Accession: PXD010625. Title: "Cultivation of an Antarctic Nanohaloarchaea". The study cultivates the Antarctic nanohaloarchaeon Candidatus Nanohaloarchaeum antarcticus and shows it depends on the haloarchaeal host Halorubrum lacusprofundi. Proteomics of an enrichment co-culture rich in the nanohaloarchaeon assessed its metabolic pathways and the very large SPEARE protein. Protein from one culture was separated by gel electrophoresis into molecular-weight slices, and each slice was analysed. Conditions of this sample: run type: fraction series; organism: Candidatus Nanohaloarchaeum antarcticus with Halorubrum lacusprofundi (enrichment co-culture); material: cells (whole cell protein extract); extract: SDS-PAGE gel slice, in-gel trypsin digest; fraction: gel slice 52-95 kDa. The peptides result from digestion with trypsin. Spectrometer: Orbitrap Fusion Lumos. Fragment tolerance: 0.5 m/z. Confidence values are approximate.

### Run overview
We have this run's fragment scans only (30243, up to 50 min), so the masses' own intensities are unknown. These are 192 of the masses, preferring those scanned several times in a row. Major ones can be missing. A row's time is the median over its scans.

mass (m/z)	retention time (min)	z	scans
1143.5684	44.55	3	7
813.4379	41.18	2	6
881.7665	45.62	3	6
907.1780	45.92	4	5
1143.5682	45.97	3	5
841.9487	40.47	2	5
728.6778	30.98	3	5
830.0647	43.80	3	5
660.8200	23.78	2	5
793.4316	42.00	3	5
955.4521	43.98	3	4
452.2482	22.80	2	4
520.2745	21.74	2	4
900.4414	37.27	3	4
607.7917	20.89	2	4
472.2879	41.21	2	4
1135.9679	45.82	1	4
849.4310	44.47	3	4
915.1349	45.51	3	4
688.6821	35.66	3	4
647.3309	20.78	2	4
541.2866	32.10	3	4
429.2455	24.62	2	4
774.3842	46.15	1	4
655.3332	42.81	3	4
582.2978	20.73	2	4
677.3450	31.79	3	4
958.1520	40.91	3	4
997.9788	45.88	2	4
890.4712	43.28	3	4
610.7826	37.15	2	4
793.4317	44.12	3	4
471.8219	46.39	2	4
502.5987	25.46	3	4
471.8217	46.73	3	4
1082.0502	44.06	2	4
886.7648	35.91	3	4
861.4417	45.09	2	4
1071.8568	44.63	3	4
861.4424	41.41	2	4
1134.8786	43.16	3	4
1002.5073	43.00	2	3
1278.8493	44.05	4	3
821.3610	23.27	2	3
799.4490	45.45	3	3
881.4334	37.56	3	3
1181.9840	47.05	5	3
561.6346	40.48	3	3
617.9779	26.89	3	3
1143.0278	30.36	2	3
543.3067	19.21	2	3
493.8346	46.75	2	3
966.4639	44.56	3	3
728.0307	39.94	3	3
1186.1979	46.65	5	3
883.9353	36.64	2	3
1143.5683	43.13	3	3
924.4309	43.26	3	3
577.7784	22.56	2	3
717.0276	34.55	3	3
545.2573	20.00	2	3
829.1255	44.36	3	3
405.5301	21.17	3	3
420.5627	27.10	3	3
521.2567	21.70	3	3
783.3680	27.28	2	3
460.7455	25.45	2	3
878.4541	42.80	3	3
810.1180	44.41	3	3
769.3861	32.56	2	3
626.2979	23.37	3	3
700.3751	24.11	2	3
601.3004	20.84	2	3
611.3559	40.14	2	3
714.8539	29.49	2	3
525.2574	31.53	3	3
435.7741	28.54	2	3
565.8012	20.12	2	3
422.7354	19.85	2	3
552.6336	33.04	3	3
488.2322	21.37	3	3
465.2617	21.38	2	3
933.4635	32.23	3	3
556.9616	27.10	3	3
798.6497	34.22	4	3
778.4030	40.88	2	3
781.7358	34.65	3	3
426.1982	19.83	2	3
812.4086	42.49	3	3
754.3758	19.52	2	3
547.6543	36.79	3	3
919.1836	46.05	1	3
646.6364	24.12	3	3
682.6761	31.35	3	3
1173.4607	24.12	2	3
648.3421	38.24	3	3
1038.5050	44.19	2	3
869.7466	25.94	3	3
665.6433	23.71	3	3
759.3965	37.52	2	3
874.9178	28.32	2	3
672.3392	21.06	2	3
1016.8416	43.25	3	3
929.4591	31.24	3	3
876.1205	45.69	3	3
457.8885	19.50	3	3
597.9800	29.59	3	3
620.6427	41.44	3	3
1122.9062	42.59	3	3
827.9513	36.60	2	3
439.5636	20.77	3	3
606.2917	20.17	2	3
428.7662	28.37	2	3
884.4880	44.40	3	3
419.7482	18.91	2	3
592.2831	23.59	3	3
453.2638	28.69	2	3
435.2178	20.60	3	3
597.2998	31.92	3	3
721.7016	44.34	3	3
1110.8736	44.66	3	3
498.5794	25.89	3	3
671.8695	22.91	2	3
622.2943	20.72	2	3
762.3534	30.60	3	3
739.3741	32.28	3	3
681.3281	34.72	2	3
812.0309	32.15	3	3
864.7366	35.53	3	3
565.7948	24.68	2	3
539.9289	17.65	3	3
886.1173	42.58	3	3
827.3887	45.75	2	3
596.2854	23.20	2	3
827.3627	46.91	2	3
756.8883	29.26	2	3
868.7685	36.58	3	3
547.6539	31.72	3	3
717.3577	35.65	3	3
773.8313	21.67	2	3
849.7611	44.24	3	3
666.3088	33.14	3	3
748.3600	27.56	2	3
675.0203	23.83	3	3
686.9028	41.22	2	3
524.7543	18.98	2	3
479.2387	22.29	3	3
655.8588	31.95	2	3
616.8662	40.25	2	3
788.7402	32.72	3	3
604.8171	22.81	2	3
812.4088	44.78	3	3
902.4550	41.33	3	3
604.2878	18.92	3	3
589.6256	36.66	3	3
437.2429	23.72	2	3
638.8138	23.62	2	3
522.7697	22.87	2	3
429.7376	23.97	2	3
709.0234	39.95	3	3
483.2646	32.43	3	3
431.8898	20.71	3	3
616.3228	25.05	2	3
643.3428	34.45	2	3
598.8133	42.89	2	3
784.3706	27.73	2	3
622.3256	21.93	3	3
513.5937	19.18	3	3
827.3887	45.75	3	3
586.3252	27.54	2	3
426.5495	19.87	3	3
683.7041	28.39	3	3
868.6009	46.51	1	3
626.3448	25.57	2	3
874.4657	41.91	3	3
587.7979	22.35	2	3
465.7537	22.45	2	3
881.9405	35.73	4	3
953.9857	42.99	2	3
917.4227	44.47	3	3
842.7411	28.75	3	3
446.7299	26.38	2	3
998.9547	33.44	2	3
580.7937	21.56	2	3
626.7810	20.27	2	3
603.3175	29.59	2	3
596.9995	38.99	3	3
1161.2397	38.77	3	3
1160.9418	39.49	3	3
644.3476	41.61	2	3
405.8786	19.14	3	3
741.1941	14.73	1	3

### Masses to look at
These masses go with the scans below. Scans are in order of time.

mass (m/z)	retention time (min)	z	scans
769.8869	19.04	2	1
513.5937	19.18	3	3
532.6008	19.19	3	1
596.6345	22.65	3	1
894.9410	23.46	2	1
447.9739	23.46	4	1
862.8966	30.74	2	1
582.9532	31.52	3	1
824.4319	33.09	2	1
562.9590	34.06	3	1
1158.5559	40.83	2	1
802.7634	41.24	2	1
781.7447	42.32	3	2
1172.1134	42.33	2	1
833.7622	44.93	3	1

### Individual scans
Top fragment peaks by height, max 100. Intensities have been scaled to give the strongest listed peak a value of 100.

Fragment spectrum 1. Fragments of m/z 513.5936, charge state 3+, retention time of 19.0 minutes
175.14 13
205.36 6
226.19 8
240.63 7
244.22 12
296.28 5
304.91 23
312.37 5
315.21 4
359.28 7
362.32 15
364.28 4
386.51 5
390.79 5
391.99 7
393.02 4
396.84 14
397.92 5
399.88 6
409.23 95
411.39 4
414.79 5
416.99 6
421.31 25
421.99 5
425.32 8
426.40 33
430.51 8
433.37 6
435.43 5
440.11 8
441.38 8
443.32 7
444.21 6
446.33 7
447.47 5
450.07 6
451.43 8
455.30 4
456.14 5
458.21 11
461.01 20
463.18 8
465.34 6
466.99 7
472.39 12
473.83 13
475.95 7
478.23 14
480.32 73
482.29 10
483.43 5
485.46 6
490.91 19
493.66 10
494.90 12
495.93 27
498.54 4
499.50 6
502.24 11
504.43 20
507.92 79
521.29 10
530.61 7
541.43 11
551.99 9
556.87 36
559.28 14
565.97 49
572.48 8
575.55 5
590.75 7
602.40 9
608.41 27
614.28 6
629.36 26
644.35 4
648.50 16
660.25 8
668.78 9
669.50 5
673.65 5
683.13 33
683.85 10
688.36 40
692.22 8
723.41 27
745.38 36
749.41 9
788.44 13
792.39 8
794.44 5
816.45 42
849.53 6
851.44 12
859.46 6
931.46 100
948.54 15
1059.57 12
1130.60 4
Sequence: SRDVTEGADKAPHR, 0.99
Identified fragments: 175.14 -> y1 +R, 409.23 -> y3 +PH, 480.32 -> y4 +A, 240.63 -> y4 2+, 608.41 -> y5 +K, 304.91 -> y5 2+, 723.41 -> y6 +D, 362.32 -> y6 2+, 794.44 -> y7 +A, 851.44 -> y8 +G, 426.40 -> y8 2+, 490.91 -> y9 2+ +E, 541.43 -> y10 2+ +T, 648.50 -> y12 2+ +DV, 244.22 -> b2 +SR, 359.28 -> b3 +D, 458.21 -> b4 +V, 559.28 -> b5 +T, 688.36 -> b6 +E, 745.38 -> b7 +G, 816.45 -> b8 +A, 931.46 -> b9 +D, 1059.57 -> b10 +K, 1130.60 -> b11 +A, 565.97 -> b11 2+, 683.13 -> b13 2+ +PH, 226.19 -> b2-H2O, 521.29 -> b10-H2O 2+, 556.87 -> b11-H2O 2+, 507.92 -> p-H2O 3+

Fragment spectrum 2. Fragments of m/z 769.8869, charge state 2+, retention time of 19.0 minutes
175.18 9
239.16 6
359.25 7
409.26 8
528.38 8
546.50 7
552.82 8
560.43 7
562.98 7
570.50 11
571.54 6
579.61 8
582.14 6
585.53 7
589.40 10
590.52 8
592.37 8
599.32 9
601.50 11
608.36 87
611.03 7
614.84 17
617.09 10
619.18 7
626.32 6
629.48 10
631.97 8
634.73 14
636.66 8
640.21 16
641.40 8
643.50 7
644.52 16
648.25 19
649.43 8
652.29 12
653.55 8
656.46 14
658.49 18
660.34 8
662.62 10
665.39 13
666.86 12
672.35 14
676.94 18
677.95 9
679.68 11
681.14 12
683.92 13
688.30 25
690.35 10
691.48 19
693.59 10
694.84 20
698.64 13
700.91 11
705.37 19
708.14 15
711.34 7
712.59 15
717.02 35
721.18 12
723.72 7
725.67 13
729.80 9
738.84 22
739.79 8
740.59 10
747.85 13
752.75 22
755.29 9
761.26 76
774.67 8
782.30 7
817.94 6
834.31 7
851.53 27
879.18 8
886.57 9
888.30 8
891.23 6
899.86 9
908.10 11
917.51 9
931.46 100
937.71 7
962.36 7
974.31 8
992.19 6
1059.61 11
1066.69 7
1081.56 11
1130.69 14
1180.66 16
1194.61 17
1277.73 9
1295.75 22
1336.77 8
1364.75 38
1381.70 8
Same neutral mass as scan 1, at another charge and at about the same time. Shared peaks include that scan's b6, b9, b10, b11, y1, y3, y5 and y8.
Sequence: SRDVTEGADKAPHR, 0.99
Identified fragments: 175.18 -> y1 +R, 409.26 -> y3 +PH, 608.36 -> y5 +KA, 851.53 -> y8 +GAD, 1081.56 -> y10 +TE, 1180.66 -> y11 +V, 1295.75 -> y12 +D, 359.25 -> b3 +SRD, 688.30 -> b6 +VTE, 931.46 -> b9 +GAD, 1059.61 -> b10 +K, 1130.69 -> b11 +A, 1364.75 -> b13 +PH, 660.34 -> a6, 761.26 -> p-H2O 2+

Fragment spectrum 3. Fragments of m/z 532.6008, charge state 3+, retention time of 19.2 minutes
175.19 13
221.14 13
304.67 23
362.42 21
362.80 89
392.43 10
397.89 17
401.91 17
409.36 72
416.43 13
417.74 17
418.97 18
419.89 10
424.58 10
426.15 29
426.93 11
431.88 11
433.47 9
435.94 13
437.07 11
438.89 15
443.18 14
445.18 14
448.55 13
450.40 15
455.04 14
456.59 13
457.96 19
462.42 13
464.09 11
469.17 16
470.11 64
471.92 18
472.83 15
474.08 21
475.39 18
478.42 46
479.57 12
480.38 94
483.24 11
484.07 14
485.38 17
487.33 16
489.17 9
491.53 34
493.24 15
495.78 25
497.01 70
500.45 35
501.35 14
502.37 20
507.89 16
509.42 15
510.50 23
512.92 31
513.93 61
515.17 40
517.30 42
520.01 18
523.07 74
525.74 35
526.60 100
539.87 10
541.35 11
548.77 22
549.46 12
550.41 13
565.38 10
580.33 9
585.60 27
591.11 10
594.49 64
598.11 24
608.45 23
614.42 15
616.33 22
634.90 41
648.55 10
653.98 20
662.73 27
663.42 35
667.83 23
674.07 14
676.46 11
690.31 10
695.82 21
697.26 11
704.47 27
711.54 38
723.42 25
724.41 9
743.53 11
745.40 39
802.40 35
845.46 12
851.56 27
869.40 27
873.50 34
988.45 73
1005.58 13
Sequence: [Carbamidomethyl]-SRDVTEGADKAPHR, 0.45; else SRD[Carbamidomethyl]VTEGADKAPHR, 0.30
Positional isomers that this scan does not fully resolve.
Identified fragments (top candidate): 175.19 -> y1 +R, 409.36 -> y3 +PH, 480.38 -> y4 +A, 608.45 -> y5 +K, 723.42 -> y6 +D, 397.89 -> y7 2+ +A, 851.56 -> y8 +G, 541.35 -> y10 2+ +TE, 591.11 -> y11 2+ +V, 648.55 -> y12 2+ +D, 616.33 -> b5, 745.40 -> b6 +E, 802.40 -> b7 +G, 401.91 -> b7 2+, 873.50 -> b8 +A, 988.45 -> b9 +D, 594.49 -> b11 2+ +KA, 711.54 -> b13 2+ +PH, 487.33 -> a4, 526.60 -> p-H2O 3+, 724.41 -> y6 isotope

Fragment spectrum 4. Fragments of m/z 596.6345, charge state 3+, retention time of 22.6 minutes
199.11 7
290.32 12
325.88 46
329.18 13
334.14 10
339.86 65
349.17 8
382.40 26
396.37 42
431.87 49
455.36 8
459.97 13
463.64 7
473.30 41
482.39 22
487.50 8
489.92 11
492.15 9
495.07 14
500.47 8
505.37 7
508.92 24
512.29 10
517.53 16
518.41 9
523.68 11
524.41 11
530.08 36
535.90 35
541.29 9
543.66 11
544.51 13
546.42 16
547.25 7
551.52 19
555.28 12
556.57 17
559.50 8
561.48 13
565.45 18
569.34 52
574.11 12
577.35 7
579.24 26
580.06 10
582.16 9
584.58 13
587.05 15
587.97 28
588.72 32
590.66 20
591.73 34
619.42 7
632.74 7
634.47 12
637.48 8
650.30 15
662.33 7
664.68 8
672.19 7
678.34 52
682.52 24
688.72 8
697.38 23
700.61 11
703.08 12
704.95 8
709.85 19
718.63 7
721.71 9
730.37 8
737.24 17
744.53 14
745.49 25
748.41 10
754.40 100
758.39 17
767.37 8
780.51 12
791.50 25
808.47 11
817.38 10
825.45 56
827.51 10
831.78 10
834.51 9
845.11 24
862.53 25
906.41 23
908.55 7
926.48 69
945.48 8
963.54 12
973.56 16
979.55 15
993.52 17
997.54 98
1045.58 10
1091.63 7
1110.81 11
Sequence: HRNGNVIATAGQGYSSR, 0.99
Identified fragments: 349.17 -> y3 +SSR, 512.29 -> y4 +Y, 569.34 -> y5 +G, 697.38 -> y6 +Q, 754.40 -> y7 +G, 825.45 -> y8 +A, 926.48 -> y9 +T, 463.64 -> y9 2+, 997.54 -> y10 +A, 662.33 -> y13 2+ +NVI, 579.24 -> b5, 290.32 -> b5 2+, 678.34 -> b6 +V, 339.86 -> b6 2+, 791.50 -> b7 +I, 396.37 -> b7 2+, 862.53 -> b8 +A, 431.87 -> b8 2+, 963.54 -> b9 +T, 482.39 -> b9 2+, 1091.63 -> b11 +AG, 546.42 -> b11 2+, 908.55 -> y9-H2O, 473.30 -> b9-H2O 2+, 580.06 -> b5 isotope

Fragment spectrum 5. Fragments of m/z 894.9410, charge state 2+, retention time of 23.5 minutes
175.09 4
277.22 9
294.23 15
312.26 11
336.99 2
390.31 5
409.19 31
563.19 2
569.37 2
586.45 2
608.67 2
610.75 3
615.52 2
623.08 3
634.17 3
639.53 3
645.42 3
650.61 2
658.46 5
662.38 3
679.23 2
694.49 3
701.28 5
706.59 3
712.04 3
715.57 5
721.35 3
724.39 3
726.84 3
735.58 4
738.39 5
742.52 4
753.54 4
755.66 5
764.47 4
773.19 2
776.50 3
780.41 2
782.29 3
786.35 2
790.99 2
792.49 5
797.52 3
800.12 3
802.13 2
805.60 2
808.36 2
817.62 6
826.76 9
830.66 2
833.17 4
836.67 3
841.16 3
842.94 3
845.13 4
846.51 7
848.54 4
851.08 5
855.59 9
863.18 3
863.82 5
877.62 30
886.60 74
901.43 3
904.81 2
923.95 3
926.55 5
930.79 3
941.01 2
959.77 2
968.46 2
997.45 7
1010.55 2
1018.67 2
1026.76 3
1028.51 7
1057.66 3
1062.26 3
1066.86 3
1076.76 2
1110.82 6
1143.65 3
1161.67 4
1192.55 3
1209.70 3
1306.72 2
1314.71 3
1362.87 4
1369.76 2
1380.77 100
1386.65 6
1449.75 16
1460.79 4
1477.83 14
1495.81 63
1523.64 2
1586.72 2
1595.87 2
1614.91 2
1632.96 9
Compared with scan 4, the neutral mass is about 0.99 Da heavier. The peaks in common include that scan's y5, y9 and y10.
Sequence: HRN[Deamidated]GNVIATAGQGYSSR, 0.99
Identified fragments: 175.09 -> y1 +R, 569.37 -> y5, 926.55 -> y9, 997.45 -> y10 +A, 1209.70 -> y12 +VI, 1380.77 -> y14 +GN, 1495.81 -> y15 +N[Deamidated], 826.76 -> y16 2+ +R, 294.23 -> b2 +HR, 409.19 -> b3 +N[Deamidated], 792.49 -> b7, 1614.91 -> b16, 1306.72 -> y13-NH3, 1362.87 -> y14-H2O, 1477.83 -> y15-H2O, 277.22 -> b2-NH3, 563.19 -> b5-NH3, 846.51 -> b8-NH3, 1018.67 -> b10-NH3

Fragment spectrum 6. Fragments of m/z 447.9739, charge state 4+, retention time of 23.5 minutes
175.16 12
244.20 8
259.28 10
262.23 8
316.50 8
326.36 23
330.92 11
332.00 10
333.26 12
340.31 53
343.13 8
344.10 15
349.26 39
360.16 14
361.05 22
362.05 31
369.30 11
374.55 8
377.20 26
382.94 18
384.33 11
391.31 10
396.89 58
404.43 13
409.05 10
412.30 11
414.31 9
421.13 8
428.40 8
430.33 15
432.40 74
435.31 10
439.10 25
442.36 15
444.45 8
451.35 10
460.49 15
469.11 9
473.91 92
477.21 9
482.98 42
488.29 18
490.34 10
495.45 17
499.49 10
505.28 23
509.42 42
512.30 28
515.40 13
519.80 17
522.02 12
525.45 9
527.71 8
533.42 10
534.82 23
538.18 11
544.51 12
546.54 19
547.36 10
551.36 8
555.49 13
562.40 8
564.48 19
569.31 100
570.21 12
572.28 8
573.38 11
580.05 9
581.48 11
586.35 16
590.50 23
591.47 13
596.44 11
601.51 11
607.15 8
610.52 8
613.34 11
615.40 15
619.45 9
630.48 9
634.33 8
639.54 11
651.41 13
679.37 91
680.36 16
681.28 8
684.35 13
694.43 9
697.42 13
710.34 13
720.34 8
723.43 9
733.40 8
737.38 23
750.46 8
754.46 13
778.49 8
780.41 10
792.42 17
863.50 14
The same neutral mass as scan 5, at another charge and at about the same time. Recurring here: scan 5's b7, y1 and y5.
Sequence: HRN[Deamidated]GNVIATAGQGYSSR, 0.80; else HRNGN[Deamidated]VIATAGQGYSSR, 0.10
Positional isomers that this scan does not fully resolve.
Identified fragments (top candidate): 175.16 -> y1 +R, 262.23 -> y2 +S, 349.26 -> y3 +S, 512.30 -> y4 +Y, 569.31 -> y5 +G, 697.42 -> y6 +Q, 754.46 -> y7 +G, 499.49 -> y10 2+ +ATA, 679.37 -> b6, 340.31 -> b6 2+, 792.42 -> b7 +I, 396.89 -> b7 2+, 863.50 -> b8 +A, 432.40 -> b8 2+, 482.98 -> b9 2+ +T, 639.54 -> b13 2+, 244.20 -> y2-H2O, 737.38 -> y7-NH3, 562.40 -> b5-H2O, 473.91 -> b9-H2O 2+, 509.42 -> b10-H2O 2+, 570.21 -> y5 isotope

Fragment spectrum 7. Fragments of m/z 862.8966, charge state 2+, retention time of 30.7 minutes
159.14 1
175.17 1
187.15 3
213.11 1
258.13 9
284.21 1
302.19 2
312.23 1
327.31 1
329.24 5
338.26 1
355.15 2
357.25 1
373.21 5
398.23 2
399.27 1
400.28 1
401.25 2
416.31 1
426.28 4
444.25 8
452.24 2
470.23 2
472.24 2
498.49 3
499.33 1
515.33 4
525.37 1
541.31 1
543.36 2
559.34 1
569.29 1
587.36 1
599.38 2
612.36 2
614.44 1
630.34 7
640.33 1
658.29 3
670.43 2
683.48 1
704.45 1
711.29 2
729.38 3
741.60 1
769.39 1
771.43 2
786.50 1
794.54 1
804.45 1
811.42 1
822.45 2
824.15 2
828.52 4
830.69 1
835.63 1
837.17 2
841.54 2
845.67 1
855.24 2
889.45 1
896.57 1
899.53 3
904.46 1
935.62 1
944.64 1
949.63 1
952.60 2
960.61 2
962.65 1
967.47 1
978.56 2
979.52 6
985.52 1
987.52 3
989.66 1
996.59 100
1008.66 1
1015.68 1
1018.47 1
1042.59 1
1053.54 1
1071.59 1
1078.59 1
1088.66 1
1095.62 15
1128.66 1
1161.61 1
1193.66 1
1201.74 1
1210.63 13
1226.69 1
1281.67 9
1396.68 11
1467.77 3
Sequence: DAAADADVPAGTAFNYR, 0.99
Identified fragments: 670.43 -> y5, 828.52 -> y7 +GT, 899.53 -> y8 +A, 996.59 -> y9 +P, 1095.62 -> y10 +V, 1210.63 -> y11 +D, 1281.67 -> y12 +A, 1396.68 -> y13 +D, 1467.77 -> y14 +A, 187.15 -> b2 +DA, 258.13 -> b3 +A, 329.24 -> b4 +A, 444.25 -> b5 +D, 515.33 -> b6 +A, 630.34 -> b7 +D, 729.38 -> b8 +V, 978.56 -> y9-H2O, 979.52 -> y9-NH3, 426.28 -> b5-H2O

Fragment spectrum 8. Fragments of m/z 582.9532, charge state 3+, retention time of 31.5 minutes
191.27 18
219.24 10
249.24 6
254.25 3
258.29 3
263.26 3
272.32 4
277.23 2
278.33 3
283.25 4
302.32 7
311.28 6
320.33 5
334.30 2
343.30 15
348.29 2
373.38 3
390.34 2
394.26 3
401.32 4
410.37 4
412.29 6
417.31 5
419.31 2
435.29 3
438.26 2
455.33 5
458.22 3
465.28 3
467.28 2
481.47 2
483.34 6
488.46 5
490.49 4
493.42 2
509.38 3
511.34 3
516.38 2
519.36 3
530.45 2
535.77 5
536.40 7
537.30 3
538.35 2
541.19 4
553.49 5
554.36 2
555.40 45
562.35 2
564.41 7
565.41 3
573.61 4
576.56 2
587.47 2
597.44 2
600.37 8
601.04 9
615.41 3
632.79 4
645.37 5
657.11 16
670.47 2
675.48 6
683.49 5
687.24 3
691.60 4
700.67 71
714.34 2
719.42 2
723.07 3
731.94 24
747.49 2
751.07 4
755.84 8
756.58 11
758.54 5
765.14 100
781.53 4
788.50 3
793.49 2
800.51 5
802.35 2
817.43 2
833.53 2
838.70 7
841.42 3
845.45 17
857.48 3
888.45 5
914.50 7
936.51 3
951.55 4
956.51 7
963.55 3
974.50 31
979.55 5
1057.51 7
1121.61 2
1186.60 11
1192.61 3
Sequence: AFESLERPFDPDAPR, 0.99
Identified fragments: 272.32 -> y2 +PR, 343.30 -> y3 +A, 555.40 -> y5 +PD, 670.47 -> y6 +D, 817.43 -> y7 +F, 914.50 -> y8 +P, 600.37 -> y10 2+ +ER, 657.11 -> y11 2+ +L, 700.67 -> y12 2+ +S, 765.14 -> y13 2+ +E, 219.24 -> b2 +AF, 348.29 -> b3 +E, 435.29 -> b4 +S, 833.53 -> b7 +LER, 1192.61 -> b10 +PFD, 191.27 -> a2

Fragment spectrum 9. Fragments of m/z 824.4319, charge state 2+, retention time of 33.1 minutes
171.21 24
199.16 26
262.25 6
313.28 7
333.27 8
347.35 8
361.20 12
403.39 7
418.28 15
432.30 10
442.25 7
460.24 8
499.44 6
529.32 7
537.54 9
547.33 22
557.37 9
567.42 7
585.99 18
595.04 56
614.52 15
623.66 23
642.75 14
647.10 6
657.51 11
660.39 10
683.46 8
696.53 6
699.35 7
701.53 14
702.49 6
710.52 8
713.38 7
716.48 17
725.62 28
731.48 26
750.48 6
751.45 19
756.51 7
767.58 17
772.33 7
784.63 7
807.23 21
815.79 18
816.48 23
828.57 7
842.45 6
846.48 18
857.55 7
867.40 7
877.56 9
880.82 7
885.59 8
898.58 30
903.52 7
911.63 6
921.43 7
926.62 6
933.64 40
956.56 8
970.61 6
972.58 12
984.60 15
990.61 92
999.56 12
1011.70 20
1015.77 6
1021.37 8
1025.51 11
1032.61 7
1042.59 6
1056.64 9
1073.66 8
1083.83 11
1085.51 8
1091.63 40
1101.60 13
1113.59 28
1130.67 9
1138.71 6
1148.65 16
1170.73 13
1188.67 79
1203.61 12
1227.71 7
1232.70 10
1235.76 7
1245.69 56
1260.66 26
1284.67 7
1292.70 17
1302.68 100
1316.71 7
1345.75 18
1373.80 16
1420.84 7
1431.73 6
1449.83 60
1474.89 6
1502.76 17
Sequence: VVFGGPTGSDAIEASIK, 0.99
Identified fragments: 347.35 -> y3 +SIK, 418.28 -> y4 +A, 547.33 -> y5 +E, 660.39 -> y6 +I, 731.48 -> y7 +A, 846.48 -> y8 +D, 933.64 -> y9 +S, 990.61 -> y10 +G, 1091.63 -> y11 +T, 1188.67 -> y12 +P, 595.04 -> y12 2+, 1245.69 -> y13 +G, 623.66 -> y13 2+, 1302.68 -> y14 +G, 1449.83 -> y15 +F, 725.62 -> y15 2+, 199.16 -> b2 +VV, 403.39 -> b4 +FG, 460.24 -> b5 +G, 557.37 -> b6 +P, 1101.60 -> b12, 713.38 -> y7-H2O, 828.57 -> y8-H2O, 972.58 -> y10-H2O, 585.99 -> y12-H2O 2+, 1227.71 -> y13-H2O, 614.52 -> y13-H2O 2+, 1431.73 -> y15-H2O, 442.25 -> b5-H2O, 970.61 -> b11-H2O, 171.21 -> a2, 432.30 -> a5, 815.79 -> p-H2O 2+

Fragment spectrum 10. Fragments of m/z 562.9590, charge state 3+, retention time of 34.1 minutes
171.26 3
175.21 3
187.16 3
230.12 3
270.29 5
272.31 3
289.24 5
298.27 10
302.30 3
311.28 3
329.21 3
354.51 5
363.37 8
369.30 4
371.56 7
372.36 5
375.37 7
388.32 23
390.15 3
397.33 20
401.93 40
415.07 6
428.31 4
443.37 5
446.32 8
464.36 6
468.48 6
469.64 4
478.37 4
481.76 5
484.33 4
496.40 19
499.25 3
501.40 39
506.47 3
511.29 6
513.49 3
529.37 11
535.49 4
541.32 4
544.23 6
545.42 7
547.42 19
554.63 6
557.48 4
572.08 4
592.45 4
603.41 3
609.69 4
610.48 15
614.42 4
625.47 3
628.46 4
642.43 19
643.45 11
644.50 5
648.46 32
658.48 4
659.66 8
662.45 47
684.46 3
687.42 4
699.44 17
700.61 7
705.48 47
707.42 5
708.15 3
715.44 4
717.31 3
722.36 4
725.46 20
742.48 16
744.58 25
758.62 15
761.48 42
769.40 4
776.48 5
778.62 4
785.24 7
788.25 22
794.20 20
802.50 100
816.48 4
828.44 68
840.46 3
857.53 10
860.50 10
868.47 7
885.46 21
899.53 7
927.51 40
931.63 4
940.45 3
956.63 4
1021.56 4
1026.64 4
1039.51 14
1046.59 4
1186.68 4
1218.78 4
Sequence: SPIVVNDC[Carbamidomethyl]PGFLVNR, 0.99
Identified fragments: 175.21 -> y1 +R, 289.24 -> y2 +N, 388.32 -> y3 +V, 501.40 -> y4 +L, 648.46 -> y5 +F, 705.48 -> y6 +G, 802.50 -> y7 +P, 401.93 -> y7 2+, 298.27 -> b3 +SPI, 397.33 -> b4 +V, 496.40 -> b5 +V, 610.48 -> b6 +N, 725.46 -> b7 +D, 885.46 -> b8 +C[Carbamidomethyl], 1039.51 -> b10 +PG, 1186.68 -> b11 +F, 484.33 -> y4-NH3, 478.37 -> b5-H2O, 592.45 -> b6-H2O, 707.42 -> b7-H2O, 1021.56 -> b10-H2O, 270.29 -> a3, 857.53 -> a8

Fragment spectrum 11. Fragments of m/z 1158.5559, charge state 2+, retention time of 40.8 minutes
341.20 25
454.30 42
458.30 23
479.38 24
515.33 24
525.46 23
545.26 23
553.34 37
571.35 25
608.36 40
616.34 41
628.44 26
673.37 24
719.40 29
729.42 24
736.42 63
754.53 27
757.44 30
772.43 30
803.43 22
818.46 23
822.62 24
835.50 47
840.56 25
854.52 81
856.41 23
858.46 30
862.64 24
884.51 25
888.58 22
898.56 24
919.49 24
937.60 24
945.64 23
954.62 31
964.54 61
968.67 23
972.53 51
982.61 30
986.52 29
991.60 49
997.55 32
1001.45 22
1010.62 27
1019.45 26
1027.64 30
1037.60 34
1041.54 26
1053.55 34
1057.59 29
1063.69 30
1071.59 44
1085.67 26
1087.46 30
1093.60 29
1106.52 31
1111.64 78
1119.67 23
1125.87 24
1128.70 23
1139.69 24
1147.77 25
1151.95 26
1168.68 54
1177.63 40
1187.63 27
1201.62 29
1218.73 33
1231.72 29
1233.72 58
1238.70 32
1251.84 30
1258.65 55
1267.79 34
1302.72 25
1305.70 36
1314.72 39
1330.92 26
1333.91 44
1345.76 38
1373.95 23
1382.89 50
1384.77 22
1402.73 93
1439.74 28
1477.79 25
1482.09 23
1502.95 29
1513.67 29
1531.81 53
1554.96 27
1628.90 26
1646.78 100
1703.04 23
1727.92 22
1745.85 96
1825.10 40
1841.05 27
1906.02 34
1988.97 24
Sequence: DVIGSVVDEGSFFEVQENFAK, 0.99
Identified fragments: 479.38 -> y4, 608.36 -> y5 +E, 736.42 -> y6 +Q, 835.50 -> y7 +V, 964.54 -> y8 +E, 1111.64 -> y9 +F, 1258.65 -> y10 +F, 1345.76 -> y11 +S, 673.37 -> y11 2+, 1402.73 -> y12 +G, 1531.81 -> y13 +E, 1646.78 -> y14 +D, 1745.85 -> y15 +V, 1988.97 -> y18 +GSV, 571.35 -> b6, 719.40 -> y6-NH3, 818.46 -> y7-NH3, 1093.60 -> y9-H2O, 454.30 -> b5-H2O, 553.34 -> b6-H2O, 1187.63 -> b12-H2O, 757.44 -> a8

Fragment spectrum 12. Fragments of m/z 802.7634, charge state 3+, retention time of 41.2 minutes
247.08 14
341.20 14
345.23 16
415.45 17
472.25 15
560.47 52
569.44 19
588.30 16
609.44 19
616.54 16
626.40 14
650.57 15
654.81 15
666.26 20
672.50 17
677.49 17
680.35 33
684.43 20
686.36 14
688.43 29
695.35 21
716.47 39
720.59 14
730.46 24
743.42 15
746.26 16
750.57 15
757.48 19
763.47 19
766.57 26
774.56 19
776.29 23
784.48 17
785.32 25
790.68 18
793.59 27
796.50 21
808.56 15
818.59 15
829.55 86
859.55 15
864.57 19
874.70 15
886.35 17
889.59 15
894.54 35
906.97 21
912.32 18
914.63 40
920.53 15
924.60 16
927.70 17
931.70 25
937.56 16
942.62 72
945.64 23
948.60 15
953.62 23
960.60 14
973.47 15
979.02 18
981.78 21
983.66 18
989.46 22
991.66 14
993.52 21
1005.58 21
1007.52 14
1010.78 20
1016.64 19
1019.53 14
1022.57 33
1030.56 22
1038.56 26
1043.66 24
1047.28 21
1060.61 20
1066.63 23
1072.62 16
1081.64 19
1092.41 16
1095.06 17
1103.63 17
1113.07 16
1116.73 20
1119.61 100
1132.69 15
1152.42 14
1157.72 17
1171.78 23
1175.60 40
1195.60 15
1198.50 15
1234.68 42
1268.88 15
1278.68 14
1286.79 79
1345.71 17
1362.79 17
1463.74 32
Sequence: ERLGLFLITQDPQDVAESVFK selected as M+1, 0.99
Identified fragments: 609.44 -> y5, 680.35 -> y6 +A, 894.54 -> y8 +DV, 1022.57 -> y9 +Q, 1119.61 -> y10 +P, 560.47 -> y10 2+, 1234.68 -> y11 +D, 1362.79 -> y12 +Q, 1463.74 -> y13 +T, 1060.61 -> y19 2+, 569.44 -> b5, 716.47 -> b6 +F, 829.55 -> b7 +L, 415.45 -> b7 2+, 942.62 -> b8 +I, 1043.66 -> b9 +T, 1171.78 -> b10 +Q, 1286.79 -> b11 +D, 1005.58 -> y9-NH3, 924.60 -> b8-H2O, 688.43 -> a6, 914.63 -> a8, 796.50 -> p-H2O 3+

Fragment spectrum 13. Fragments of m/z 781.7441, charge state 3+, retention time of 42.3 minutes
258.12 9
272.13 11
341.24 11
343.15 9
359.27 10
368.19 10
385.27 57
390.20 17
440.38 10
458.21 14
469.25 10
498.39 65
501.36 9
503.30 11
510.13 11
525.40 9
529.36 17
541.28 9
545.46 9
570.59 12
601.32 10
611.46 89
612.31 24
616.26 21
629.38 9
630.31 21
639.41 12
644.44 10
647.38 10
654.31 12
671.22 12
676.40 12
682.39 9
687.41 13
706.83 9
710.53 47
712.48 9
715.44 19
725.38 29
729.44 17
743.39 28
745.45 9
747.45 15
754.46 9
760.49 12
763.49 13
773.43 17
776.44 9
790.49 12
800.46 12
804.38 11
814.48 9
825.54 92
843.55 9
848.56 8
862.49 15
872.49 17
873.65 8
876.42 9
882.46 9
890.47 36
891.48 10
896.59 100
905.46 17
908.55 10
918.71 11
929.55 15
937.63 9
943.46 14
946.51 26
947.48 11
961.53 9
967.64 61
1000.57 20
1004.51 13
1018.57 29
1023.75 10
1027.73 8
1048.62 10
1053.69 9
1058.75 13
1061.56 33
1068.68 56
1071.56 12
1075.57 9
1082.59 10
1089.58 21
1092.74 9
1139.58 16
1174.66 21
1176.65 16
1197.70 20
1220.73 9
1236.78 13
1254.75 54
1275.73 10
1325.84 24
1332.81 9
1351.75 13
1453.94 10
Sequence: AAEADATLFGAAGETAADVILPLR, 0.99
Identified fragments: 385.27 -> y3 +PLR, 498.39 -> y4 +L, 611.46 -> y5 +I, 710.53 -> y6 +V, 825.54 -> y7 +D, 896.59 -> y8 +A, 967.64 -> y9 +A, 1068.68 -> y10 +T, 1197.70 -> y11 +E, 1254.75 -> y12 +G, 1325.84 -> y13 +A, 1453.94 -> y15 +GA, 943.46 -> y19 2+, 272.13 -> b3 +AAE, 343.15 -> b4 +A, 458.21 -> b5 +D, 529.36 -> b6 +A, 630.31 -> b7 +T, 743.39 -> b8 +L, 890.47 -> b9 +F, 1018.57 -> b11 +GA, 1089.58 -> b12 +A, 545.46 -> b12 2+, 725.38 -> b8-H2O, 872.49 -> b9-H2O, 1071.56 -> b12-H2O, 862.49 -> a9, 715.44 -> a8 or b16-H2O 2+, 873.65 -> b9-H2O isotope, 891.48 -> b9 isotope

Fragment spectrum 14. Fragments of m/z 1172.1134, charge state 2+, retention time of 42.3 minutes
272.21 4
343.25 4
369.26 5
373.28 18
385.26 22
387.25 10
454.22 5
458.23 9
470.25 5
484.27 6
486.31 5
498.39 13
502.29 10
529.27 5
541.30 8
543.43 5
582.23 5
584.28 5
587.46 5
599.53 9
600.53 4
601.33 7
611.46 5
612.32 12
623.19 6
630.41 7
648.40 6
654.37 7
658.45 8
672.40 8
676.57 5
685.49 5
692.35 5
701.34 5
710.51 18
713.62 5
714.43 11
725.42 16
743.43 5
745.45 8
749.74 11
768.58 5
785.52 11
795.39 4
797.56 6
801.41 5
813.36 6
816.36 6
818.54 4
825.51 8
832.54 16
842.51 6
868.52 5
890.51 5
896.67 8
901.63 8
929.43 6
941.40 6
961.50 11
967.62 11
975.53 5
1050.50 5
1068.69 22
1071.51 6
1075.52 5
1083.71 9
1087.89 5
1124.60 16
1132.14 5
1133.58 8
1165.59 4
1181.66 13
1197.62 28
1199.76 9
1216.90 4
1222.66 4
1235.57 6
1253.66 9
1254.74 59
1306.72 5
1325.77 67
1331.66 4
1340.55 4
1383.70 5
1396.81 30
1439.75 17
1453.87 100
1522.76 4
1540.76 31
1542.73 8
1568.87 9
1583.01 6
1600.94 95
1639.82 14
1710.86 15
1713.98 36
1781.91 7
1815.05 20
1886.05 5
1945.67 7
Same neutral mass as scan 13, at another charge and at about the same time. The peaks in common include that scan's y7, y8, y9, y10, y11, y12, y13 and y15.
Sequence: AAEADATLFGAAGETAADVILPLR, 0.99
Identified fragments: 385.26 -> y3 +PLR, 498.39 -> y4 +L, 611.46 -> y5 +I, 710.51 -> y6 +V, 825.51 -> y7 +D, 896.67 -> y8 +A, 967.62 -> y9 +A, 1068.69 -> y10 +T, 1197.62 -> y11 +E, 1254.74 -> y12 +G, 1325.77 -> y13 +A, 1396.81 -> y14 +A, 1453.87 -> y15 +G, 1600.94 -> y16 +F, 1713.98 -> y17 +L, 1815.05 -> y18 +T, 1886.05 -> y19 +A, 272.21 -> b3 +AAE, 343.25 -> b4 +A, 458.23 -> b5 +D, 529.27 -> b6 +A, 630.41 -> b7 +T, 743.43 -> b8 +L, 890.51 -> b9 +F, 1583.01 -> y16-H2O, 612.32 -> b7-H2O, 725.42 -> b8-H2O, 929.43 -> b10-H2O, 1071.51 -> b12-H2O

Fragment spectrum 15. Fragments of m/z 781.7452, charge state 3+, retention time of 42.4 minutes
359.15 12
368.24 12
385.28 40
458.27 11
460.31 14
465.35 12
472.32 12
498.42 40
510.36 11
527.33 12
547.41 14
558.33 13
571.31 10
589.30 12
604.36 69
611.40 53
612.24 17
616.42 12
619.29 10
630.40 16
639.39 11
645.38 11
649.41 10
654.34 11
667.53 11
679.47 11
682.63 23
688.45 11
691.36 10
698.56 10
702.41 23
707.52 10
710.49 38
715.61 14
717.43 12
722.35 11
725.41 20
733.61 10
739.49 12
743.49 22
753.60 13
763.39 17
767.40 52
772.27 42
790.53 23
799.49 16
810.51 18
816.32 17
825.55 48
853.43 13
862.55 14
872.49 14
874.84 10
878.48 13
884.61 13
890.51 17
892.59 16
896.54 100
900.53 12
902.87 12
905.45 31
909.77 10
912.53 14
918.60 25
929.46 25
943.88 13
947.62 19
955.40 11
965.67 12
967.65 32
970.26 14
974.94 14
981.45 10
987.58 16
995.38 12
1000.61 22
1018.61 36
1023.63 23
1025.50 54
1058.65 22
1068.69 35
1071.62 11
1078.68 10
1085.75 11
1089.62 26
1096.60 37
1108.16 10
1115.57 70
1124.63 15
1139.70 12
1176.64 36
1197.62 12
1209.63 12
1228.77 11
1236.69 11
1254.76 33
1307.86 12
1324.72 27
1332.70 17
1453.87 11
The same neutral mass as scan 14, in a different charge state and at about the same time. Recurring here: that scan's y6, y7, y8, y9, y10, y11, y12 and y15.
Sequence: AAEADATLFGAAGETAADVILPLR, 0.99
Identified fragments: 385.28 -> y3 +PLR, 498.42 -> y4 +L, 611.40 -> y5 +I, 710.49 -> y6 +V, 825.55 -> y7 +D, 896.54 -> y8 +A, 967.65 -> y9 +A, 1068.69 -> y10 +T, 1197.62 -> y11 +E, 1254.76 -> y12 +G, 1453.87 -> y15 +GAA, 458.27 -> b5, 630.40 -> b7 +AT, 743.49 -> b8 +L, 890.51 -> b9 +F, 1018.61 -> b11 +GA, 1089.62 -> b12 +A, 368.24 -> y3-NH3, 725.41 -> b8-H2O, 872.49 -> b9-H2O, 929.46 -> b10-H2O, 612.24 -> y5 isotope

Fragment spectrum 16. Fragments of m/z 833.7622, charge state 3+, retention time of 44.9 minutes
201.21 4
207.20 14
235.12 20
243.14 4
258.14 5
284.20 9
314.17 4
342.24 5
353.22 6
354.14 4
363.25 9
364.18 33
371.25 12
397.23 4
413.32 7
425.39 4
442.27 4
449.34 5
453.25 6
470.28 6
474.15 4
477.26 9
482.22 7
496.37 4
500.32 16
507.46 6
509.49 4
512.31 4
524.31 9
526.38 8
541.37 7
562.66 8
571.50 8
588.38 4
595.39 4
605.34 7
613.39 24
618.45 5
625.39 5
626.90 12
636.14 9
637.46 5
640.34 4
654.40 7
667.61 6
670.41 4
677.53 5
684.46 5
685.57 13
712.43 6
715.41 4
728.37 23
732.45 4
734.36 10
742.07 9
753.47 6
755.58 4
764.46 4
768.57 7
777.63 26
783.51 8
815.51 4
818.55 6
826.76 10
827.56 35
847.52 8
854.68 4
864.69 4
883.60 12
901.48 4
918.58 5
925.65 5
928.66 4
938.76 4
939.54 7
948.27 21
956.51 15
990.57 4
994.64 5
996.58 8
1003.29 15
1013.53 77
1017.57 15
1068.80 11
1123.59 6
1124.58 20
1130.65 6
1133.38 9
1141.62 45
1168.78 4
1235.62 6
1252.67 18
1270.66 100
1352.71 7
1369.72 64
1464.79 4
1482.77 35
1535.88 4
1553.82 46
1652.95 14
Sequence: YAELQELVALVEQGEVDLHTSR, 0.99
Identified fragments: 363.25 -> y3 +TSR, 500.32 -> y4 +H, 613.39 -> y5 +L, 728.37 -> y6 +D, 827.56 -> y7 +V, 956.51 -> y8 +E, 1013.53 -> y9 +G, 1141.62 -> y10 +Q, 1270.66 -> y11 +E, 636.14 -> y11 2+, 1369.72 -> y12 +V, 685.57 -> y12 2+, 1482.77 -> y13 +L, 742.07 -> y13 2+, 1553.82 -> y14 +A, 777.63 -> y14 2+, 1652.95 -> y15 +V, 826.76 -> y15 2+, 883.60 -> y16 2+ +L, 948.27 -> y17 2+ +E, 1068.80 -> y19 2+ +LQ, 1133.38 -> y20 2+ +E, 1168.78 -> y21 2+ +A, 235.12 -> b2 +YA, 364.18 -> b3 +E, 477.26 -> b4 +L, 605.34 -> b5 +Q, 734.36 -> b6 +E, 847.52 -> b7 +L, 1017.57 -> b9 +VA, 1130.65 -> b10 +L, 482.22 -> y4-H2O, 595.39 -> y5-H2O, 996.58 -> y9-NH3, 1123.59 -> y10-H2O, 1252.67 -> y11-H2O, 1352.71 -> y12-NH3, 1464.79 -> y13-H2O, 1003.29 -> y18-H2O 2+, 588.38 -> b5-NH3, 207.20 -> a2, 918.58 -> a8

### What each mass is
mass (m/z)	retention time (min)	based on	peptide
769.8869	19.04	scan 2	SRDVTEGADKAPHR
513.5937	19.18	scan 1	SRDVTEGADKAPHR
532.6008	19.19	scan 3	[Carbamidomethyl]-SRDVTEGADKAPHR (only a guess)
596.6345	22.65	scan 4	HRNGNVIATAGQGYSSR
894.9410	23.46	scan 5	HRN[Deamidated]GNVIATAGQGYSSR
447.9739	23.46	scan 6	HRN[Deamidated]GNVIATAGQGYSSR (site uncertain)
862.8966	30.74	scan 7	DAAADADVPAGTAFNYR
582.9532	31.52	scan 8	AFESLERPFDPDAPR
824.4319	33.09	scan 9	VVFGGPTGSDAIEASIK
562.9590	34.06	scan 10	SPIVVNDC[Carbamidomethyl]PGFLVNR
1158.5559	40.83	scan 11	DVIGSVVDEGSFFEVQENFAK
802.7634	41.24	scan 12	ERLGLFLITQDPQDVAESVFK selected as M+1
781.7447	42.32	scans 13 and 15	AAEADATLFGAAGETAADVILPLR
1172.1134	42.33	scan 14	AAEADATLFGAAGETAADVILPLR
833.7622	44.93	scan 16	YAELQELVALVEQGEVDLHTSR